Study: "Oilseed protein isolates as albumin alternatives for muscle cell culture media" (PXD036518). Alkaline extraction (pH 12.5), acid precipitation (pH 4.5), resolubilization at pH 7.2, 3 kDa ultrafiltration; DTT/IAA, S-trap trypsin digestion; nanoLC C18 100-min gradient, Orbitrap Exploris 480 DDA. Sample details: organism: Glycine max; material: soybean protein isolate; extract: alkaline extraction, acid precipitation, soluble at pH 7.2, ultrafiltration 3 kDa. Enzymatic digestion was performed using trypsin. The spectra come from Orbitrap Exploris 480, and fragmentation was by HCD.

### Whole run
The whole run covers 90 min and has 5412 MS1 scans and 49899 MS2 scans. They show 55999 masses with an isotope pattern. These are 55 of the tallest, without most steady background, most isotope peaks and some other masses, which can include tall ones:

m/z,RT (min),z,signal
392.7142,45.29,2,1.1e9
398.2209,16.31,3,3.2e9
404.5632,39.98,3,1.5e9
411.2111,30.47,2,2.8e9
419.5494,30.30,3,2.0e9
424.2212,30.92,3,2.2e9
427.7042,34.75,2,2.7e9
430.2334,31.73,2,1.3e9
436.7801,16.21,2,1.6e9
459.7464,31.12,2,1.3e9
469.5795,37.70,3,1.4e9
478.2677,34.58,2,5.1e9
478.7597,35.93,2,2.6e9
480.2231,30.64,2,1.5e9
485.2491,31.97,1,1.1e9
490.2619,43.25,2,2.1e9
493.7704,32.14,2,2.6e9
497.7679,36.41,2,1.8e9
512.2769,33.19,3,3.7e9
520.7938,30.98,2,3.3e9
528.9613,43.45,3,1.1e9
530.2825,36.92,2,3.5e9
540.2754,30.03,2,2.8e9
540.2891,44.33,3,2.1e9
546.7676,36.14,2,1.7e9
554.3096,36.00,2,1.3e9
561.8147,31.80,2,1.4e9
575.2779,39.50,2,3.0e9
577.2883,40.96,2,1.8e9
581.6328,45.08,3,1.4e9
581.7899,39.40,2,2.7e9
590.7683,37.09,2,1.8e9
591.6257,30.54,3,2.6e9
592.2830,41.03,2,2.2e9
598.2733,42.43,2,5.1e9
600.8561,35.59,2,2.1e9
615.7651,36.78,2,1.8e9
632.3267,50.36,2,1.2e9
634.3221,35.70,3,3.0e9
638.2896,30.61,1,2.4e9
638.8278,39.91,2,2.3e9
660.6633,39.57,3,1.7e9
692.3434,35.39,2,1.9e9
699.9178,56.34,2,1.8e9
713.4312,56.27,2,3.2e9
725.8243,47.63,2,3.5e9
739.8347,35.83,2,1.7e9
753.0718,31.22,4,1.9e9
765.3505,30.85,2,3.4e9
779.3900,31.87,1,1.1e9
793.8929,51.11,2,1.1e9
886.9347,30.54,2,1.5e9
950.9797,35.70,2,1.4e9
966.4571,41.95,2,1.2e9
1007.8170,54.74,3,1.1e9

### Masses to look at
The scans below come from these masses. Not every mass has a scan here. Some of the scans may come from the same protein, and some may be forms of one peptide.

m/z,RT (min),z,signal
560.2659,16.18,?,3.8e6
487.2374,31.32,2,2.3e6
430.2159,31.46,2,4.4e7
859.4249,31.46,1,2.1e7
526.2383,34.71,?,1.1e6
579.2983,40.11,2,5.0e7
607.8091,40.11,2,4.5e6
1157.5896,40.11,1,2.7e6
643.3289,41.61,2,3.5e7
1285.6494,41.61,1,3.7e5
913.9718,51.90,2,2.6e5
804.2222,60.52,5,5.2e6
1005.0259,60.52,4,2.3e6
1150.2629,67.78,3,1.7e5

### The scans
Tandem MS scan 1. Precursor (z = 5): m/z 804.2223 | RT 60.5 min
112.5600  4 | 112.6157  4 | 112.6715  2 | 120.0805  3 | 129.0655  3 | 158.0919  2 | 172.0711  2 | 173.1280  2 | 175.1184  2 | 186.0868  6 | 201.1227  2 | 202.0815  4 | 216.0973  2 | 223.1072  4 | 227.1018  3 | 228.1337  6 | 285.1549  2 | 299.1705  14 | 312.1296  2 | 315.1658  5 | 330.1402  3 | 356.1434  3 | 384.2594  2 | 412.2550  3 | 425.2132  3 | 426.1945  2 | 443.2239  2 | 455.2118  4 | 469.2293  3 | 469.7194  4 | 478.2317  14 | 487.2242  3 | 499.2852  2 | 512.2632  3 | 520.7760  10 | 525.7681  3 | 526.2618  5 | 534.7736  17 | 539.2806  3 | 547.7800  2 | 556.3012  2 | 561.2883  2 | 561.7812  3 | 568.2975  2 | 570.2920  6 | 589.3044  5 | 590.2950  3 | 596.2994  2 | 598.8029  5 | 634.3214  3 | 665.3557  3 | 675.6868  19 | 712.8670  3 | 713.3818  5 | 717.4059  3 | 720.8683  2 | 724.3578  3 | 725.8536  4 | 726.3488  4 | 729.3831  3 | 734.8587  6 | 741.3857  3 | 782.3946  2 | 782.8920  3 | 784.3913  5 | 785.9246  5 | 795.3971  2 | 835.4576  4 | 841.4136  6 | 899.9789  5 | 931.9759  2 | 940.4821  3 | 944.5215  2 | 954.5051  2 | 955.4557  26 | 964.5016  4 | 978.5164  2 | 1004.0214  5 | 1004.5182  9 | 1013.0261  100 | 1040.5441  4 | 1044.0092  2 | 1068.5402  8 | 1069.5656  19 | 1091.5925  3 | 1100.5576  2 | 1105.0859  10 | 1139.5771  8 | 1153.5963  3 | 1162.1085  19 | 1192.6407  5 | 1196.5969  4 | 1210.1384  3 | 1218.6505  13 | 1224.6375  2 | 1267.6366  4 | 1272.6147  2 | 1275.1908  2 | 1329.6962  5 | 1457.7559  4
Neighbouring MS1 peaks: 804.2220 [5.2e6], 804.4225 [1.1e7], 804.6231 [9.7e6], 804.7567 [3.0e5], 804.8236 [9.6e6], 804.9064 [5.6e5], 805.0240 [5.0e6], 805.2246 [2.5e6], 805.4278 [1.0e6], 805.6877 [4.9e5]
Peptide call: TNDRPSIGNLAGANSLLNALPEEVIQHTFNLKSQQAR
Confidence in the match: 99%
Protein: Glycinin G2 (GY2, P04405)
Peaks accounted for:
m/z 175.1184: y1
m/z 589.3044: y5
m/z 944.5215: y8
m/z 1091.5925: y9
m/z 1192.6407: y10
m/z 1329.6962: y11
m/z 665.3557: y11^2
m/z 1457.7559: y12
m/z 729.3831: y12^2
m/z 785.9246: y13^2
m/z 835.4576: y14^2
m/z 899.9789: y15^2
m/z 964.5016: y16^2
m/z 1013.0261: y17^2
m/z 675.6868: y17^3
m/z 1069.5656: y18^2
m/z 713.3818: y18^3
m/z 1105.0859: y19^2
m/z 1162.1085: y20^2
m/z 1218.6505: y21^2
m/z 1275.1908: y22^2
m/z 216.0973: b2
m/z 487.2242: b4
m/z 784.3913: b7
m/z 841.4136: b8
m/z 955.4557: b9
m/z 478.2317: b9^2
m/z 1068.5402: b10
m/z 534.7736: b10^2
m/z 1139.5771: b11
m/z 570.2920: b11^2
m/z 1196.5969: b12
m/z 598.8029: b12^2
m/z 1267.6366: b13
m/z 634.3214: b13^2
m/z 734.8587: b15^2
m/z 940.4821: b19^2
m/z 158.0919: y1-NH3
m/z 720.8683: y12-NH3^2
m/z 1004.0214: y17-H2O^2
m/z 1004.5182: y17-NH3^2
m/z 1153.5963: y20-NH3^2
m/z 1210.1384: y21-NH3^2
m/z 469.2293: b9-H2O^2
m/z 469.7194: b9-NH3^2
m/z 525.7681: b10-H2O^2
m/z 526.2618: b10-NH3^2
m/z 561.2883: b11-H2O^2
m/z 561.7812: b11-NH3^2
m/z 590.2950: b12-NH3^2
m/z 725.8536: b15-H2O^2
m/z 726.3488: b15-NH3^2
m/z 782.3946: b16-H2O^2
m/z 782.8920: b16-NH3^2
m/z 931.9759: b19-NH3^2
m/z 1040.5441: a10
m/z 129.0655: internal-AG
m/z 172.0711: internal-GN
m/z 173.1280: internal-SI-CO
m/z 186.0868: internal-AN
m/z 201.1227: internal-SI
m/z 202.0815: internal-NS
m/z 227.1018: internal-PE
m/z 228.1337: internal-NL
m/z 285.1549: internal-IGN
m/z 299.1705: internal-NLA
m/z 315.1658: internal-NSL
m/z 330.1402: internal-GANS
m/z 356.1434: internal-PEE
m/z 412.2550: internal-LLNA
m/z 455.2118: internal-PEEV
m/z 568.2975: internal-PEEVI
m/z 120.0805: imm(F)

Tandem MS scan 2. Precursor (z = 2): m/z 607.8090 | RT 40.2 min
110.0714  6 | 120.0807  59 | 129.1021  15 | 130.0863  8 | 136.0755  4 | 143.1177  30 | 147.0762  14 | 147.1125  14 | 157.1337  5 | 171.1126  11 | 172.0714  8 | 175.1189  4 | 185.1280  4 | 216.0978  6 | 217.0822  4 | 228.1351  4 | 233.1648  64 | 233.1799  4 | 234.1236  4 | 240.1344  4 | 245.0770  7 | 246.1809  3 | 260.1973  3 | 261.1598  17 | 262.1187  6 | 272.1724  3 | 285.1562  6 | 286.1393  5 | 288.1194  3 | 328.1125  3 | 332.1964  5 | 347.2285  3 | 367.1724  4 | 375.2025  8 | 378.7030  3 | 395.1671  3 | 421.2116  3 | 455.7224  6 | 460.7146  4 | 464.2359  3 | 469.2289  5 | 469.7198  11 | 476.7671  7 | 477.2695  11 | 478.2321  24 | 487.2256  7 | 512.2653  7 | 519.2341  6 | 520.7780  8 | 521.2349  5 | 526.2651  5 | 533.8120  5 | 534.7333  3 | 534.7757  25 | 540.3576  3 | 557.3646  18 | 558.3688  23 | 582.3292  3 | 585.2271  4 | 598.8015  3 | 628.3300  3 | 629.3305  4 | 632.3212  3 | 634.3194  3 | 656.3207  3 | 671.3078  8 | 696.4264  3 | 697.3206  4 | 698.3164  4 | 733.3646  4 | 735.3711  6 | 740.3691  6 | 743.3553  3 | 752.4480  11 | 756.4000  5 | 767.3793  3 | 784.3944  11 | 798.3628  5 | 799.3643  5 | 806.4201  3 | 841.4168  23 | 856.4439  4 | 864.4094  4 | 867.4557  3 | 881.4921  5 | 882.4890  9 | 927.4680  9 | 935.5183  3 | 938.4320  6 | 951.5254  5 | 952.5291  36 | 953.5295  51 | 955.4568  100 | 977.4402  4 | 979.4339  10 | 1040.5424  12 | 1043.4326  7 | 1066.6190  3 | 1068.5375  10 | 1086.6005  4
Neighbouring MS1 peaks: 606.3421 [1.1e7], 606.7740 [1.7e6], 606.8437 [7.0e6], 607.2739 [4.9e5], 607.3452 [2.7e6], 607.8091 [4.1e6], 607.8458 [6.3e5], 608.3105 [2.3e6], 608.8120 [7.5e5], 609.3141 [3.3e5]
Compared with scan 1, the neutral mass is about 2802.47 Da lighter. Shared peaks include that scan's b2, b4, b7, b8, b9, b9^2, b10 and b10^2.
Peptide call: TNDRPSIGNLAG
Confidence in the match: 99%
Protein: Glycinin G2 (GY2, P04405) (or a close relative)
Peaks accounted for:
m/z 147.0762: y2
m/z 216.0978: b2
m/z 487.2256: b4
m/z 671.3078: b6
m/z 784.3944: b7
m/z 841.4168: b8
m/z 421.2116: b8^2
m/z 955.4568: b9
m/z 478.2321: b9^2
m/z 1068.5375: b10
m/z 534.7757: b10^2
m/z 938.4320: b9-NH3
m/z 469.2289: b9-H2O^2
m/z 469.7198: b9-NH3^2
m/z 526.2651: b10-NH3^2
m/z 756.4000: a7
m/z 927.4680: a9
m/z 1040.5424: a10
m/z 598.8015: p-H2O^2
m/z 285.1562: internal-IGN

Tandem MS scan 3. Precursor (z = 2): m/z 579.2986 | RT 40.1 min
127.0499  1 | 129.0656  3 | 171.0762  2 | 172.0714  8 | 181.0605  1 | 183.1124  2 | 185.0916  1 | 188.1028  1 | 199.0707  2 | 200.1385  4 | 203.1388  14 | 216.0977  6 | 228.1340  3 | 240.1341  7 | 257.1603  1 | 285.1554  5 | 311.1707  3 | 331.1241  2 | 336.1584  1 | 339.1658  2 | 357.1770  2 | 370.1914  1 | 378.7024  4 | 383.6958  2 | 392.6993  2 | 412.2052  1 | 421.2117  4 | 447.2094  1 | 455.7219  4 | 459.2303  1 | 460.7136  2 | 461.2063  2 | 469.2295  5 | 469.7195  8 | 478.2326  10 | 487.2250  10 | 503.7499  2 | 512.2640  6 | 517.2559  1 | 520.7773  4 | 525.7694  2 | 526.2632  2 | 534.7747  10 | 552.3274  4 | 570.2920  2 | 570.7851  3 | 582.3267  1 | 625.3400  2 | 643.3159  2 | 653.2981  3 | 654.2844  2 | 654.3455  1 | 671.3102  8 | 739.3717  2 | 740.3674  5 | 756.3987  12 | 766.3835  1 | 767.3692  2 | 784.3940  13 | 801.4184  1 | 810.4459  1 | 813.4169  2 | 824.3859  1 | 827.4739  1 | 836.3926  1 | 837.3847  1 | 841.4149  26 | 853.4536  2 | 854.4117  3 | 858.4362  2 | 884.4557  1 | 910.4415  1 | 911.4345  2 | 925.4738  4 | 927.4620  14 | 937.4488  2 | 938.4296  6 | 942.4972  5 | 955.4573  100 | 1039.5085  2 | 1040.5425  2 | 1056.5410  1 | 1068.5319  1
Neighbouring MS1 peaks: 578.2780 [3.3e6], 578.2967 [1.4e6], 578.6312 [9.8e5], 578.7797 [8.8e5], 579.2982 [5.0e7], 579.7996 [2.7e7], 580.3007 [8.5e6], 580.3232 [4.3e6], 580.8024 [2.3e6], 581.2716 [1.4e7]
Compared with scan 2, this peptide measures about 57.02 Da lighter. The two peak together, so the shorter may have broken off the longer in the ion source. Recurring here: scan 2's b6, b7, b8, b8^2, b9, b9^2, b10 and b10^2.
Peptide call: TNDRPSIGNLA
Confidence in the match: 99%
Protein: Glycinin G2 (GY2, P04405) (or a close relative)
Peaks accounted for:
m/z 203.1388: y2
m/z 827.4739: y8
m/z 942.4972: y9
m/z 1056.5410: y10
m/z 216.0977: b2
m/z 331.1241: b3
m/z 487.2250: b4
m/z 671.3102: b6
m/z 336.1584: b6^2
m/z 784.3940: b7
m/z 392.6993: b7^2
m/z 841.4149: b8
m/z 421.2117: b8^2
m/z 955.4573: b9
m/z 478.2326: b9^2
m/z 1068.5319: b10
m/z 534.7747: b10^2
m/z 357.1770: y4-NH3
m/z 654.3455: y7-NH3
m/z 810.4459: y8-NH3
m/z 925.4738: y9-NH3
m/z 1039.5085: y10-NH3
m/z 199.0707: b2-NH3
m/z 653.2981: b6-H2O
m/z 654.2844: b6-NH3
m/z 766.3835: b7-H2O
m/z 767.3692: b7-NH3
m/z 383.6958: b7-H2O^2
m/z 824.3859: b8-NH3
m/z 412.2052: b8-H2O^2
m/z 937.4488: b9-H2O
m/z 938.4296: b9-NH3
m/z 469.2295: b9-H2O^2
m/z 469.7195: b9-NH3^2
m/z 525.7694: b10-H2O^2
m/z 526.2632: b10-NH3^2
m/z 188.1028: a2
m/z 459.2303: a4
m/z 643.3159: a6
m/z 756.3987: a7
m/z 813.4169: a8
m/z 927.4620: a9
m/z 1040.5425: a10
m/z 570.2920: p-H2O^2
m/z 570.7851: p-NH3^2
m/z 172.0714: internal-GN
m/z 185.0916: internal-PS
m/z 200.1385: internal-NL-CO
m/z 228.1340: internal-NL
m/z 285.1554: internal-IGN
m/z 582.3267: internal-PSIGNL

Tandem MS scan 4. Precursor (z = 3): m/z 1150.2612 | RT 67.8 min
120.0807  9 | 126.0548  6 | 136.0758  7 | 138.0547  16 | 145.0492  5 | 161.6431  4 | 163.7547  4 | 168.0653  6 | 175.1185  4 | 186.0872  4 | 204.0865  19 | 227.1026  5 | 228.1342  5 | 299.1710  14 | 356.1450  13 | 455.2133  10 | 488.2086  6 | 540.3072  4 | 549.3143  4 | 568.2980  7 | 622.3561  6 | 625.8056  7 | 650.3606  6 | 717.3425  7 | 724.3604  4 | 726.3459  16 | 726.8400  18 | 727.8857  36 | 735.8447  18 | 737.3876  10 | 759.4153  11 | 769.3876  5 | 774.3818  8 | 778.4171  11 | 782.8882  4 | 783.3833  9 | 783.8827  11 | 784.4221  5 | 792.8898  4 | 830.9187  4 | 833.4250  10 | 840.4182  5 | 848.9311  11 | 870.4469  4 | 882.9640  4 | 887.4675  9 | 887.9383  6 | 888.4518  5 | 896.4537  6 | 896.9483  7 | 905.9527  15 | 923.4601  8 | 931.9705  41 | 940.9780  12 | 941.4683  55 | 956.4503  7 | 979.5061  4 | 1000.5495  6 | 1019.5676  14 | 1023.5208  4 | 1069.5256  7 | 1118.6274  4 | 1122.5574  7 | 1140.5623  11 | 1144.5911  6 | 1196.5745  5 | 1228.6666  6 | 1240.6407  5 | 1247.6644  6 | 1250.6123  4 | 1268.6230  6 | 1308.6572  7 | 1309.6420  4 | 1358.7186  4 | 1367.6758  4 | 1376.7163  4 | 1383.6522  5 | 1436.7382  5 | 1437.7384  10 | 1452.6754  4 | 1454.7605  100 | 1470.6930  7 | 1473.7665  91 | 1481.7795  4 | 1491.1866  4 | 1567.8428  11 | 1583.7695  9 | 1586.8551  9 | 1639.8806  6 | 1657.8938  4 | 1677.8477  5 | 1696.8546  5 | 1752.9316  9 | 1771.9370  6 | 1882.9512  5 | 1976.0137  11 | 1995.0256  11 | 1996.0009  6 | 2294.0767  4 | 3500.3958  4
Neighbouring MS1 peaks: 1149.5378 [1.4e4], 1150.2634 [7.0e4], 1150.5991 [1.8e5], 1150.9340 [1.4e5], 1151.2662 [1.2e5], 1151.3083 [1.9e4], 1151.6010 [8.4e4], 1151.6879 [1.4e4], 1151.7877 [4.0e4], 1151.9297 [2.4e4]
Peptide call: TN(deam)DRPSIGNLAGAN(deam)SLLNALPEEVIQHTFNLK
Confidence in the match: 80%
Not ruled out: TNDRPSIGN(deam)LAGAN(deam)SLLNALPEEVIQHTFNLK - 15%
These differ only in where the modification sits.
Protein: Glycinin G2 (GY2, P04405)
Peaks accounted for under the best match:
m/z 622.3561: y5
m/z 759.4153: y6
m/z 887.4675: y7
m/z 1000.5495: y8
m/z 1228.6666: y10
m/z 1454.7605: y12
m/z 727.8857: y12^2
m/z 1567.8428: y13
m/z 784.4221: y13^2
m/z 1752.9316: y15
m/z 488.2086: b4
m/z 956.4503: b9
m/z 1069.5256: b10
m/z 1140.5623: b11
m/z 1268.6230: b13
m/z 1383.6522: b14
m/z 1470.6930: b15
m/z 735.8447: b15^2
m/z 1583.7695: b16
m/z 1696.8546: b17
m/z 848.9311: b17^2
m/z 905.9527: b18^2
m/z 941.4683: b19^2
m/z 1995.0256: b20
m/z 870.4469: y7-NH3
m/z 1436.7382: y12-H2O
m/z 1437.7384: y12-NH3
m/z 1122.5574: b11-H2O
m/z 1250.6123: b13-H2O
m/z 625.8056: b13-H2O^2
m/z 1452.6754: b15-H2O
m/z 726.8400: b15-H2O^2
m/z 783.3833: b16-H2O^2
m/z 783.8827: b16-NH3^2
m/z 840.4182: b17-NH3^2
m/z 896.9483: b18-H2O^2
m/z 1144.5911: p-NH3^3
m/z 186.0872: internal-NA
m/z 227.1026: internal-PE
m/z 228.1342: internal-NL
m/z 299.1710: internal-NLA
m/z 356.1450: internal-PEE
m/z 455.2133: internal-PEEV
m/z 568.2980: internal-PEEVI
m/z 120.0807: imm(F)

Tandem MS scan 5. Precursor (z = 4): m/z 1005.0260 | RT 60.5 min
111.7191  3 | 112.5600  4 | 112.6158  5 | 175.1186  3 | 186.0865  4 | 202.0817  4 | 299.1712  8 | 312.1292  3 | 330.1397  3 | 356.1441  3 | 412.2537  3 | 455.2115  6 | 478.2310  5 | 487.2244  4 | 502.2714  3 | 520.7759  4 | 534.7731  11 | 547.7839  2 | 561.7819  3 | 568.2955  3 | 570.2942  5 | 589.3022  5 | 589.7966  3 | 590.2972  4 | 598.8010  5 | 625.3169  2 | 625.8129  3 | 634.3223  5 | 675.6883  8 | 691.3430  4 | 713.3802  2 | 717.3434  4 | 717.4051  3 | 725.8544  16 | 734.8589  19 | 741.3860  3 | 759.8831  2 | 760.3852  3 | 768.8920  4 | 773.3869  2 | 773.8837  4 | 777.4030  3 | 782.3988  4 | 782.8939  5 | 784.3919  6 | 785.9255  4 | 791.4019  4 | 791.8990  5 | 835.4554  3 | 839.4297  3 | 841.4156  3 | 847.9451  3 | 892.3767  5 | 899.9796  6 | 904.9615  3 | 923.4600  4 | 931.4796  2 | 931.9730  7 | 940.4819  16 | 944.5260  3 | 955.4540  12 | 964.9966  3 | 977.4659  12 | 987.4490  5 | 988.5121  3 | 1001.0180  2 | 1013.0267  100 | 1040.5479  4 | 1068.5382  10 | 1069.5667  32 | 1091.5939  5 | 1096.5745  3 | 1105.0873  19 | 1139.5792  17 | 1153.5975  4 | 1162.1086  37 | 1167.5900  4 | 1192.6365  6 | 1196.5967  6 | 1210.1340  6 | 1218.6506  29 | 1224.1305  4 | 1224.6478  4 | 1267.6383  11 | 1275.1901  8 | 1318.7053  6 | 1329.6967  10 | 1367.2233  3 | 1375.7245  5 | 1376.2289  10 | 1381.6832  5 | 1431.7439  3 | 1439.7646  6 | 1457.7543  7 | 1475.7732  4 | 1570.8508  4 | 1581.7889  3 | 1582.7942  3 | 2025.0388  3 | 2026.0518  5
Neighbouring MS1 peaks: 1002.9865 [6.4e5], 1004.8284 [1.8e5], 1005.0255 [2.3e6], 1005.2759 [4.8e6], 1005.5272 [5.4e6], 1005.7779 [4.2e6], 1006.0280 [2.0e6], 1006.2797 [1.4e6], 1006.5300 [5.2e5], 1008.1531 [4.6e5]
The same neutral mass as scan 1, in a different charge state and at about the same time. Recurring here: that scan's y17^2, y17^3, y18^2, y18^3, y19^2, y20^2, y21^2 and y22^2.
Peptide call: TNDRPSIGNLAGANSLLNALPEEVIQHTFNLKSQQAR
Confidence in the match: 99%
Protein: Glycinin G2 (GY2, P04405)
Peaks accounted for:
m/z 175.1186: y1
m/z 502.2714: y4
m/z 589.3022: y5
m/z 717.4051: y6
m/z 944.5260: y8
m/z 1091.5939: y9
m/z 1192.6365: y10
m/z 1329.6967: y11
m/z 1457.7543: y12
m/z 1570.8508: y13
m/z 785.9255: y13^2
m/z 835.4554: y14^2
m/z 899.9796: y15^2
m/z 2025.0388: y17
m/z 1013.0267: y17^2
m/z 675.6883: y17^3
m/z 1069.5667: y18^2
m/z 713.3802: y18^3
m/z 1105.0873: y19^2
m/z 1162.1086: y20^2
m/z 1218.6506: y21^2
m/z 1275.1901: y22^2
m/z 1318.7053: y23^2
m/z 1375.7245: y24^2
m/z 1439.7646: y26^2
m/z 487.2244: b4
m/z 784.3919: b7
m/z 841.4156: b8
m/z 955.4540: b9
m/z 478.2310: b9^2
m/z 1068.5382: b10
m/z 534.7731: b10^2
m/z 1139.5792: b11
m/z 570.2942: b11^2
m/z 1196.5967: b12
m/z 598.8010: b12^2
m/z 1267.6383: b13
m/z 634.3223: b13^2
m/z 1381.6832: b14
m/z 691.3430: b14^2
m/z 734.8589: b15^2
m/z 1581.7889: b16
m/z 791.4019: b16^2
m/z 847.9451: b17^2
m/z 904.9615: b18^2
m/z 940.4819: b19^2
m/z 1224.1305: b24^2
m/z 777.4030: y13-NH3^2
m/z 1096.5745: y19-NH3^2
m/z 1153.5975: y20-NH3^2
m/z 1210.1340: y21-NH3^2
m/z 1367.2233: y24-NH3^2
m/z 561.7819: b11-NH3^2
m/z 589.7966: b12-H2O^2
m/z 590.2972: b12-NH3^2
m/z 625.3169: b13-H2O^2
m/z 625.8129: b13-NH3^2
m/z 725.8544: b15-H2O^2
m/z 782.3988: b16-H2O^2
m/z 782.8939: b16-NH3^2
m/z 839.4297: b17-NH3^2
m/z 931.4796: b19-H2O^2
m/z 931.9730: b19-NH3^2
m/z 988.5121: b20-NH3^2
m/z 1040.5479: a10
m/z 186.0865: internal-AN
m/z 202.0817: internal-NS
m/z 299.1712: internal-NLA
m/z 330.1397: internal-GANS
m/z 356.1441: internal-PEE
m/z 412.2537: internal-LLNA
m/z 455.2115: internal-PEEV
m/z 568.2955: internal-PEEVI
m/z 791.8990: b16^2+i
m/z 1376.2289: y24^2+i
m/z 1582.7942: b16+i
m/z 2026.0518: y17+i

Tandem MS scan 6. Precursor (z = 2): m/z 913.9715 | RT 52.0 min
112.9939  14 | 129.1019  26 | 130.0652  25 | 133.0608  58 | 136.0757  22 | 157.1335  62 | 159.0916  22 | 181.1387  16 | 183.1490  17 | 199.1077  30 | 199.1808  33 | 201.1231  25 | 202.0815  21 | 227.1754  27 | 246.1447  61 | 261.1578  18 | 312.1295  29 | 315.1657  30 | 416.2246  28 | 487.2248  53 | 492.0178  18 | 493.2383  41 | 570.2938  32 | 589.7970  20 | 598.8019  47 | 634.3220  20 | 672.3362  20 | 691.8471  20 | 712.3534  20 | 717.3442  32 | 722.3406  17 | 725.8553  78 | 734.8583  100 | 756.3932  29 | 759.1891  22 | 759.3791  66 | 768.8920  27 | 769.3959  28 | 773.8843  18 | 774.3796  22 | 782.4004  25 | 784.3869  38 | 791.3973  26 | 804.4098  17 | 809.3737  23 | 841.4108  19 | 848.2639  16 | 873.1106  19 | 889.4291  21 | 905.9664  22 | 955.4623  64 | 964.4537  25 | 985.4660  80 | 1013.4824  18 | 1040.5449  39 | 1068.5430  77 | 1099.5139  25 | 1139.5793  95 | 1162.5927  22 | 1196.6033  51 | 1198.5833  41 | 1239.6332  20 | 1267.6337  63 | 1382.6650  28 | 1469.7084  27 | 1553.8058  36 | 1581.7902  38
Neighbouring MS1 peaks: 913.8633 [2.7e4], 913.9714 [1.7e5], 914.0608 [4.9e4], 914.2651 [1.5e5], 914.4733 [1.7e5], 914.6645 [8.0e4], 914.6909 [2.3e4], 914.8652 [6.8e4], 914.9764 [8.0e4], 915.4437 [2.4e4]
Against scan 2, this peptide measures about 612.33 Da heavier. Recurring here: scan 2's b4, b7, b8, b9 and b10.
Peptide call: TNDRPSIGNLAGANSLLN
Confidence in the match: 99%
Protein: Glycinin G2 (GY2, P04405) (or a close relative)
Peaks accounted for:
m/z 133.0608: y1
m/z 246.1447: y2
m/z 487.2248: b4
m/z 784.3869: b7
m/z 841.4108: b8
m/z 955.4623: b9
m/z 1068.5430: b10
m/z 1139.5793: b11
m/z 570.2938: b11^2
m/z 1196.6033: b12
m/z 598.8019: b12^2
m/z 1267.6337: b13
m/z 634.3220: b13^2
m/z 734.8583: b15^2
m/z 1581.7902: b16
m/z 791.3973: b16^2
m/z 589.7970: b12-H2O^2
m/z 725.8553: b15-H2O^2
m/z 782.4004: b16-H2O^2
m/z 756.3932: a7
m/z 1040.5449: a10
m/z 1239.6332: a13
m/z 1553.8058: a16
m/z 199.1808: internal-LL-CO
m/z 201.1231: internal-SI
m/z 202.0815: internal-NS
m/z 227.1754: internal-LL
m/z 315.1657: internal-NSL

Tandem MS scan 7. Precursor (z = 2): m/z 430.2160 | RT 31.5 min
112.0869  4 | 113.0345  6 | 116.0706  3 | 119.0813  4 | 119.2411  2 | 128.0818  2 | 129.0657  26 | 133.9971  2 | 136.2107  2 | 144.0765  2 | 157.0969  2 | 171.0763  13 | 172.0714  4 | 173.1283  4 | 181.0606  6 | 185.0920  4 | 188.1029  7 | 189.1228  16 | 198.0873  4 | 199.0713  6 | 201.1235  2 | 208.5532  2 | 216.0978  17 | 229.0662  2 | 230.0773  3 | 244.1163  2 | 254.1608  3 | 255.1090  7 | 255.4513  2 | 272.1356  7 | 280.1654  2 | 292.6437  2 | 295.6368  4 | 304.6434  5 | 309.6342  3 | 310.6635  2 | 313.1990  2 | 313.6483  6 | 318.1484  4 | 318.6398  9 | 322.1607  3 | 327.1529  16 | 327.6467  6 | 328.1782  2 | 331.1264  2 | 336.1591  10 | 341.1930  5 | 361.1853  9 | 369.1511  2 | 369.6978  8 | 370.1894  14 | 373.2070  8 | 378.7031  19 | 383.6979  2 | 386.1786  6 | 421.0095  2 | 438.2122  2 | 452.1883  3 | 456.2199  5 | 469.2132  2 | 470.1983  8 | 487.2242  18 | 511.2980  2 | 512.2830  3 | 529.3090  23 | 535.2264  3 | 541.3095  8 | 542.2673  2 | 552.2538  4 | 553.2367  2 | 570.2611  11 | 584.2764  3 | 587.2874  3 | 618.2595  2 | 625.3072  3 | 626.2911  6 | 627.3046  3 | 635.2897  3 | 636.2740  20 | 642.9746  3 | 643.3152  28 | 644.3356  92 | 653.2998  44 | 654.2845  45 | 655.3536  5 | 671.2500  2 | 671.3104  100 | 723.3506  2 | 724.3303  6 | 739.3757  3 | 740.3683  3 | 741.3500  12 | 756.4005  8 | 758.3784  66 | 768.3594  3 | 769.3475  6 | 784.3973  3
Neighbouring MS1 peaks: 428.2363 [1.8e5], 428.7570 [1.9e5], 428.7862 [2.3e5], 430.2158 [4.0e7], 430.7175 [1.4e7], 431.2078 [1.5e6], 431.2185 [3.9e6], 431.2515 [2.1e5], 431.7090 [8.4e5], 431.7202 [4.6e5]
Relative to scan 3, this peptide measures about 298.17 Da lighter. Recurring here: that scan's b2, b3, b4, b6, b6^2 and b7. Moved by the same mass: that scan's y8 to 529.3090 (y5 here), y9 to 644.3356 (y6 here), y10 to 758.3784 (y7 here).
Peptide call: TNDRPSIG
Confidence in the match: 99%
Protein: Glycinin G2 (GY2, P04405) (or a close relative)
Peaks accounted for:
m/z 189.1228: y2
m/z 373.2070: y4
m/z 529.3090: y5
m/z 644.3356: y6
m/z 758.3784: y7
m/z 216.0978: b2
m/z 331.1264: b3
m/z 487.2242: b4
m/z 244.1163: b4^2
m/z 584.2764: b5
m/z 292.6437: b5^2
m/z 671.3104: b6
m/z 336.1591: b6^2
m/z 784.3973: b7
m/z 511.2980: y5-H2O
m/z 512.2830: y5-NH3
m/z 627.3046: y6-NH3
m/z 740.3683: y7-H2O
m/z 741.3500: y7-NH3
m/z 198.0873: b2-H2O
m/z 199.0713: b2-NH3
m/z 469.2132: b4-H2O
m/z 470.1983: b4-NH3
m/z 653.2998: b6-H2O
m/z 654.2845: b6-NH3
m/z 327.1529: b6-H2O^2
m/z 327.6467: b6-NH3^2
m/z 383.6979: b7-H2O^2
m/z 188.1029: a2
m/z 643.3152: a6
m/z 756.4005: a7
m/z 157.0969: internal-PS-CO
m/z 173.1283: internal-SI-CO
m/z 185.0920: internal-PS
m/z 201.1235: internal-SI
m/z 230.0773: internal-ND
m/z 254.1608: internal-RP
m/z 272.1356: internal-DR
m/z 341.1930: internal-RPS
m/z 386.1786: internal-NDR
m/z 456.2199: internal-DRPS
m/z 112.0869: imm(R-NH3)

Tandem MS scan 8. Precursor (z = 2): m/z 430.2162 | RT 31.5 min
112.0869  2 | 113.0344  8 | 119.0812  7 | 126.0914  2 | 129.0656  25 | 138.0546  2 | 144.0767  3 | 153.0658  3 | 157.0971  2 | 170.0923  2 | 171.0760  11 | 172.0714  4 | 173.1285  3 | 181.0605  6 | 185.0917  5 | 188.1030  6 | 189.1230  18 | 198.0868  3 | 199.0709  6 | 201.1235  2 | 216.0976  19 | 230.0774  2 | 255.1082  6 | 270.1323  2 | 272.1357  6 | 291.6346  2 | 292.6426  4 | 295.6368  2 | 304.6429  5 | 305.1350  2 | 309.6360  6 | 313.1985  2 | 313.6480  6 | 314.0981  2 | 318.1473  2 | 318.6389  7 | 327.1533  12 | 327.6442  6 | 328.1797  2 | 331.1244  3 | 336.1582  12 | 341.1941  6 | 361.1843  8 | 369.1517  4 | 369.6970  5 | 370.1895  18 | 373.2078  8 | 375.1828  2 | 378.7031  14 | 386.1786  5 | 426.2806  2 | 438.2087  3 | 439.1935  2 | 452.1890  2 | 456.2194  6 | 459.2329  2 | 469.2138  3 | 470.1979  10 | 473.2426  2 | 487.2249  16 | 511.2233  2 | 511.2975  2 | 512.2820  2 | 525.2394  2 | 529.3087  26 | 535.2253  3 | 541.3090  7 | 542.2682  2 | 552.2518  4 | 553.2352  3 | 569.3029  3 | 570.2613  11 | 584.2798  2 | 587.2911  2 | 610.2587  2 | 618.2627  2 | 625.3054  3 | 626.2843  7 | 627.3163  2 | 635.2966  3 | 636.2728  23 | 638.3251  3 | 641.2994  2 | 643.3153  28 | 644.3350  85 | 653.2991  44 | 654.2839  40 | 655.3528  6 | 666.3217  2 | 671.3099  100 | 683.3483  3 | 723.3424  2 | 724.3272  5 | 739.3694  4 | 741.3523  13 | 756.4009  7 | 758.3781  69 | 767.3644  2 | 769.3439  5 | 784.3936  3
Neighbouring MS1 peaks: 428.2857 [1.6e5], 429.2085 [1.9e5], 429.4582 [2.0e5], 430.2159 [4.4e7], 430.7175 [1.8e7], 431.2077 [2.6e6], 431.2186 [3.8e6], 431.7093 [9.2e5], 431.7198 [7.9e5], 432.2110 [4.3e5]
Same precursor as scan 7 and at about the same time. The peaks in common include scan 7's b6, b6^2, b7, y2, y4, y5, y6 and y7.
Peptide call: TNDRPSIG
Confidence in the match: 99%
Protein: Glycinin G2 (GY2, P04405) (or a close relative)
Peaks accounted for:
m/z 189.1230: y2
m/z 373.2078: y4
m/z 529.3087: y5
m/z 644.3350: y6
m/z 758.3781: y7
m/z 216.0976: b2
m/z 331.1244: b3
m/z 487.2249: b4
m/z 584.2798: b5
m/z 292.6426: b5^2
m/z 671.3099: b6
m/z 336.1582: b6^2
m/z 784.3936: b7
m/z 511.2975: y5-H2O
m/z 512.2820: y5-NH3
m/z 741.3523: y7-NH3
m/z 198.0868: b2-H2O
m/z 199.0709: b2-NH3
m/z 314.0981: b3-NH3
m/z 469.2138: b4-H2O
m/z 470.1979: b4-NH3
m/z 653.2991: b6-H2O
m/z 654.2839: b6-NH3
m/z 327.1533: b6-H2O^2
m/z 327.6442: b6-NH3^2
m/z 767.3644: b7-NH3
m/z 188.1030: a2
m/z 459.2329: a4
m/z 643.3153: a6
m/z 756.4009: a7
m/z 157.0971: internal-PS-CO
m/z 173.1285: internal-SI-CO
m/z 185.0917: internal-PS
m/z 201.1235: internal-SI
m/z 230.0774: internal-ND
m/z 272.1357: internal-DR
m/z 341.1941: internal-RPS
m/z 386.1786: internal-NDR
m/z 456.2194: internal-DRPS
m/z 112.0869: imm(R-NH3)

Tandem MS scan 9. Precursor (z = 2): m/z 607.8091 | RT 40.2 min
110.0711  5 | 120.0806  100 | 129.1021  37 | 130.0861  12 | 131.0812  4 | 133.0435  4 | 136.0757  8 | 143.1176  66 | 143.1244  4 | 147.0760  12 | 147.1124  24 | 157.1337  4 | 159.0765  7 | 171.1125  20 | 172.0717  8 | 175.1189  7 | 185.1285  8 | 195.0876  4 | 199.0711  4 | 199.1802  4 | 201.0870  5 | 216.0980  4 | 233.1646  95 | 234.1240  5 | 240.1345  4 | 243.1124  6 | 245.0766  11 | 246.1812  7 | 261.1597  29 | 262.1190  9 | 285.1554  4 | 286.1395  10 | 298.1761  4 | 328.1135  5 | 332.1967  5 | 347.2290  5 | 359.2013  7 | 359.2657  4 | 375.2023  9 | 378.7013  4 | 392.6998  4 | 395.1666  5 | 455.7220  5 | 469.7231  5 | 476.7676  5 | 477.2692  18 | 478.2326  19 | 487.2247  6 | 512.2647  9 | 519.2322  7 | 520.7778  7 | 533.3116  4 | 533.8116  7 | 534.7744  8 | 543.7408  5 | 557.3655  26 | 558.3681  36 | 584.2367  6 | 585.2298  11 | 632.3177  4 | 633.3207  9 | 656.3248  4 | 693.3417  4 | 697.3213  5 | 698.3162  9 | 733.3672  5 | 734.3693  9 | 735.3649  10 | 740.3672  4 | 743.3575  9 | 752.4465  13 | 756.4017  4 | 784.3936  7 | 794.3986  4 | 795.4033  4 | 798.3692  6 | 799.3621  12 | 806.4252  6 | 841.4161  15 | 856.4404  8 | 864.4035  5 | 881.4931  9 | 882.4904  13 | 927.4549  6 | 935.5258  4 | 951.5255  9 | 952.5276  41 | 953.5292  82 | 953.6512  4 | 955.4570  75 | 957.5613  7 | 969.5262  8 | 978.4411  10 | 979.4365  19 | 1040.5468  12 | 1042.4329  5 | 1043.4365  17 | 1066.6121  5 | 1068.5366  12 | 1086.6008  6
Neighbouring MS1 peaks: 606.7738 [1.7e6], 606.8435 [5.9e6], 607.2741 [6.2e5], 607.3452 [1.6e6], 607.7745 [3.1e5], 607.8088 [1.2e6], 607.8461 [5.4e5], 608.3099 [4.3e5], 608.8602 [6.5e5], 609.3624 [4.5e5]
Same precursor as scan 2 and at about the same time. Recurring here: that scan's b4, b7, b8, b9, b9^2, b10, b10^2 and y2.
Peptide call: TNDRPSIGNLAG
Confidence in the match: 65%
Protein: Glycinin G2 (GY2, P04405) (or a close relative), if the peptide is right
Peaks accounted for:
m/z 147.0760: y2
m/z 216.0980: b2
m/z 487.2247: b4
m/z 784.3936: b7
m/z 392.6998: b7^2
m/z 841.4161: b8
m/z 955.4570: b9
m/z 478.2326: b9^2
m/z 1068.5366: b10
m/z 534.7744: b10^2
m/z 199.0711: b2-NH3
m/z 469.7231: b9-NH3^2
m/z 756.4017: a7
m/z 1040.5468: a10

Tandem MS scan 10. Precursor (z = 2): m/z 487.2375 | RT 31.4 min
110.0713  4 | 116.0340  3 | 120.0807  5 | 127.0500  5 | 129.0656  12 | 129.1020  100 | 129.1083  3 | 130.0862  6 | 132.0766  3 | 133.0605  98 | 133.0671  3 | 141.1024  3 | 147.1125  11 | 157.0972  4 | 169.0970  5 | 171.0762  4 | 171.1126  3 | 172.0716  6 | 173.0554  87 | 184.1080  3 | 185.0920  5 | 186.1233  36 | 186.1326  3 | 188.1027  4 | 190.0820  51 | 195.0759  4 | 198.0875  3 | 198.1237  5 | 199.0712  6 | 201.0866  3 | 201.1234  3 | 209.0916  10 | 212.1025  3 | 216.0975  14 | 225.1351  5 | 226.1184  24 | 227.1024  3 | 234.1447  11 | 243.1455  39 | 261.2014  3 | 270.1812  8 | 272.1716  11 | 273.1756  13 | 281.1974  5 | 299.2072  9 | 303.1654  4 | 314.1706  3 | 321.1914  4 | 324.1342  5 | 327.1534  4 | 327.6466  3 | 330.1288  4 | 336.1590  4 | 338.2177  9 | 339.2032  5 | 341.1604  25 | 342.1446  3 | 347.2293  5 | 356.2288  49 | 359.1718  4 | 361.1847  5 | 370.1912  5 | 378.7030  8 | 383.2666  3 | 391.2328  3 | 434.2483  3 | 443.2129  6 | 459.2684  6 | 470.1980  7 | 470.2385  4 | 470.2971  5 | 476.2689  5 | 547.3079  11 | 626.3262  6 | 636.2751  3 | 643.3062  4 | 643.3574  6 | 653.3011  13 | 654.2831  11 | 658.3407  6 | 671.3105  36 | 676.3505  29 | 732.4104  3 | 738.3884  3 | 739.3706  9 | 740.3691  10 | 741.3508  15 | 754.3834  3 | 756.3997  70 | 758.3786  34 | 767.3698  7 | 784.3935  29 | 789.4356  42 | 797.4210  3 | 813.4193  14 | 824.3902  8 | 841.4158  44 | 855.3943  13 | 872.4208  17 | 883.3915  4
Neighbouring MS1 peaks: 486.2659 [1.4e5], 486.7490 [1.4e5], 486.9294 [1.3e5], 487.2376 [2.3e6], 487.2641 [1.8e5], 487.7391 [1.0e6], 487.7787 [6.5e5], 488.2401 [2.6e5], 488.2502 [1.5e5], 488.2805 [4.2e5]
Compared with scan 8, the neutral mass is about 114.04 Da heavier. Recurring here: that scan's b2, b6, b6^2 and b7. Shifted by that mass: scan 8's y2 to 303.1654 (y3 here), y5 to 643.3574 (y6 here), y6 to 758.3786 (y7 here), y7 to 872.4208 (y8 here).
Peptide call: TNDRPSIGN
Confidence in the match: 99%
Protein: Glycinin G2 (GY2, P04405) (or a close relative)
Peaks accounted for:
m/z 133.0605: y1
m/z 190.0820: y2
m/z 303.1654: y3
m/z 643.3574: y6
m/z 758.3786: y7
m/z 872.4208: y8
m/z 216.0975: b2
m/z 671.3105: b6
m/z 336.1590: b6^2
m/z 784.3935: b7
m/z 841.4158: b8
m/z 116.0340: y1-NH3
m/z 172.0716: y2-H2O
m/z 173.0554: y2-NH3
m/z 626.3262: y6-NH3
m/z 740.3691: y7-H2O
m/z 741.3508: y7-NH3
m/z 855.3943: y8-NH3
m/z 198.0875: b2-H2O
m/z 199.0712: b2-NH3
m/z 470.1980: b4-NH3
m/z 653.3011: b6-H2O
m/z 654.2831: b6-NH3
m/z 327.1534: b6-H2O^2
m/z 327.6466: b6-NH3^2
m/z 767.3698: b7-NH3
m/z 824.3902: b8-NH3
m/z 188.1027: a2
m/z 756.3997: a7
m/z 813.4193: a8
m/z 157.0972: internal-PS-CO
m/z 171.1126: internal-IG
m/z 185.0920: internal-PS
m/z 201.1234: internal-SI

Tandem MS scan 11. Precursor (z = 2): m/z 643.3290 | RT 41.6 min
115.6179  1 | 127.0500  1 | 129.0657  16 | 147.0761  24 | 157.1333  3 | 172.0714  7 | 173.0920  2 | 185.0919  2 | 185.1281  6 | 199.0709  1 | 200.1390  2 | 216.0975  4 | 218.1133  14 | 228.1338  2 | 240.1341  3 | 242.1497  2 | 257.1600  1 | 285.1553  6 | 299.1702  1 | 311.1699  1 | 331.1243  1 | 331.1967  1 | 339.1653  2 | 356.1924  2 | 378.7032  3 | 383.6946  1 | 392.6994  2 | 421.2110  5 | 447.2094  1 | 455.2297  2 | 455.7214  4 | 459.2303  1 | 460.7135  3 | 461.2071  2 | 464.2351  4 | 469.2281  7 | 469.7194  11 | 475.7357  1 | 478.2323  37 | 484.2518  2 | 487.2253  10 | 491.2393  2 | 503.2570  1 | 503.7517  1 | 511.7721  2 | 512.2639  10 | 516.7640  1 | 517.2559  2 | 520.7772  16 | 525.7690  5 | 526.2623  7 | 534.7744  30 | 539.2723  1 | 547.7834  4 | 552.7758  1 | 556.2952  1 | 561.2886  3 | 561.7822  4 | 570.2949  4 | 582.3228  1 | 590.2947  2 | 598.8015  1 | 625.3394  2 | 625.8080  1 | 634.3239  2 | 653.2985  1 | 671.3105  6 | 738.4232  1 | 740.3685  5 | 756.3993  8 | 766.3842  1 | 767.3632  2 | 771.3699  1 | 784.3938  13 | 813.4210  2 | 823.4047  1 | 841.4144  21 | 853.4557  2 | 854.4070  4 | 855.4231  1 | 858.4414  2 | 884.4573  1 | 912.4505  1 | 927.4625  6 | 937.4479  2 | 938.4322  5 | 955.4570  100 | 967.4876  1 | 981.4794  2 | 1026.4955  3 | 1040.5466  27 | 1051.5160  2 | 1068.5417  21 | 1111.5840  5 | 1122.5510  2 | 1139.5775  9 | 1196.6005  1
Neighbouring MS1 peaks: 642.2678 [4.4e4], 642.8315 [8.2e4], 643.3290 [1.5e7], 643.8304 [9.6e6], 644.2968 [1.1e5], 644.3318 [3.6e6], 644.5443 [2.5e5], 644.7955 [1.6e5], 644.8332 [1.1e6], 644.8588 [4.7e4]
Compared with scan 2, the neutral mass is about 71.04 Da heavier. The peaks in common include scan 2's b6, b7, b8, b8^2, b9, b9^2, b10 and b10^2. Moved by the same mass: that scan's y2 to 218.1133 (y3 here).
Peptide call: TNDRPSIGNLAGA
Confidence in the match: 99%
Protein: Glycinin G2 (GY2, P04405) (or a close relative)
Peaks accounted for:
m/z 147.0761: y2
m/z 218.1133: y3
m/z 331.1967: y4
m/z 216.0975: b2
m/z 331.1243: b3
m/z 487.2253: b4
m/z 671.3105: b6
m/z 784.3938: b7
m/z 392.6994: b7^2
m/z 841.4144: b8
m/z 421.2110: b8^2
m/z 955.4570: b9
m/z 478.2323: b9^2
m/z 1068.5417: b10
m/z 534.7744: b10^2
m/z 1139.5775: b11
m/z 570.2949: b11^2
m/z 1196.6005: b12
m/z 598.8015: b12^2
m/z 129.0657: y2-H2O
m/z 199.0709: b2-NH3
m/z 653.2985: b6-H2O
m/z 766.3842: b7-H2O
m/z 767.3632: b7-NH3
m/z 383.6946: b7-H2O^2
m/z 823.4047: b8-H2O
m/z 937.4479: b9-H2O
m/z 938.4322: b9-NH3
m/z 469.2281: b9-H2O^2
m/z 469.7194: b9-NH3^2
m/z 1051.5160: b10-NH3
m/z 525.7690: b10-H2O^2
m/z 526.2623: b10-NH3^2
m/z 1122.5510: b11-NH3
m/z 561.2886: b11-H2O^2
m/z 561.7822: b11-NH3^2
m/z 590.2947: b12-NH3^2
m/z 459.2303: a4
m/z 756.3993: a7
m/z 813.4210: a8
m/z 927.4625: a9
m/z 1040.5466: a10
m/z 1111.5840: a11
m/z 634.3239: p-H2O^2
m/z 157.1333: internal-LA-CO
m/z 172.0714: internal-GN
m/z 185.0919: internal-PS
m/z 185.1281: internal-LA
m/z 200.1390: internal-NL-CO
m/z 228.1338: internal-NL
m/z 242.1497: internal-LAG
m/z 285.1553: internal-IGN
m/z 299.1702: internal-NLA
m/z 356.1924: internal-GNLA
m/z 582.3228: internal-PSIGNL

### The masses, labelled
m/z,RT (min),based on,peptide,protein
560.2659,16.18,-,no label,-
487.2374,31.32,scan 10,TNDRPSIGN,GY2 (or a close relative)
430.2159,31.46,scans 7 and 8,TNDRPSIG,GY2 (or a close relative)
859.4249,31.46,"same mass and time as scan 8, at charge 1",TNDRPSIG,GY2 (or a close relative)
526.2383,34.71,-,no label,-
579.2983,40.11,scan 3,TNDRPSIGNLA,GY2 (or a close relative)
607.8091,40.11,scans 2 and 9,TNDRPSIGNLAG,GY2 (or a close relative)
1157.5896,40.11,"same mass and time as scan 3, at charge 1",TNDRPSIGNLA,GY2 (or a close relative)
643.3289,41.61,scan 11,TNDRPSIGNLAGA,GY2 (or a close relative)
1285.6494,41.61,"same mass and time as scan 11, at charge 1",TNDRPSIGNLAGA,GY2 (or a close relative)
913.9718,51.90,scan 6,TNDRPSIGNLAGANSLLN,GY2 (or a close relative)
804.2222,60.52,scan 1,TNDRPSIGNLAGANSLLNALPEEVIQHTFNLKSQQAR,GY2
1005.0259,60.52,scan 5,TNDRPSIGNLAGANSLLNALPEEVIQHTFNLKSQQAR,GY2
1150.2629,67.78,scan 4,TN(deam)DRPSIGNLAGAN(deam)SLLNALPEEVIQHTFNLK (site uncertain),GY2

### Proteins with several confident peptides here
- Scans 1, 2, 3, 4, 5, 6, 7, 8, 10 and 11: 8 peptides of Glycinin G2 (GY2, P04405). These scans cover residues 426-462 of its 485 residues. 6 of the peptides could also come from a close relative. Scan 9 may belong here too.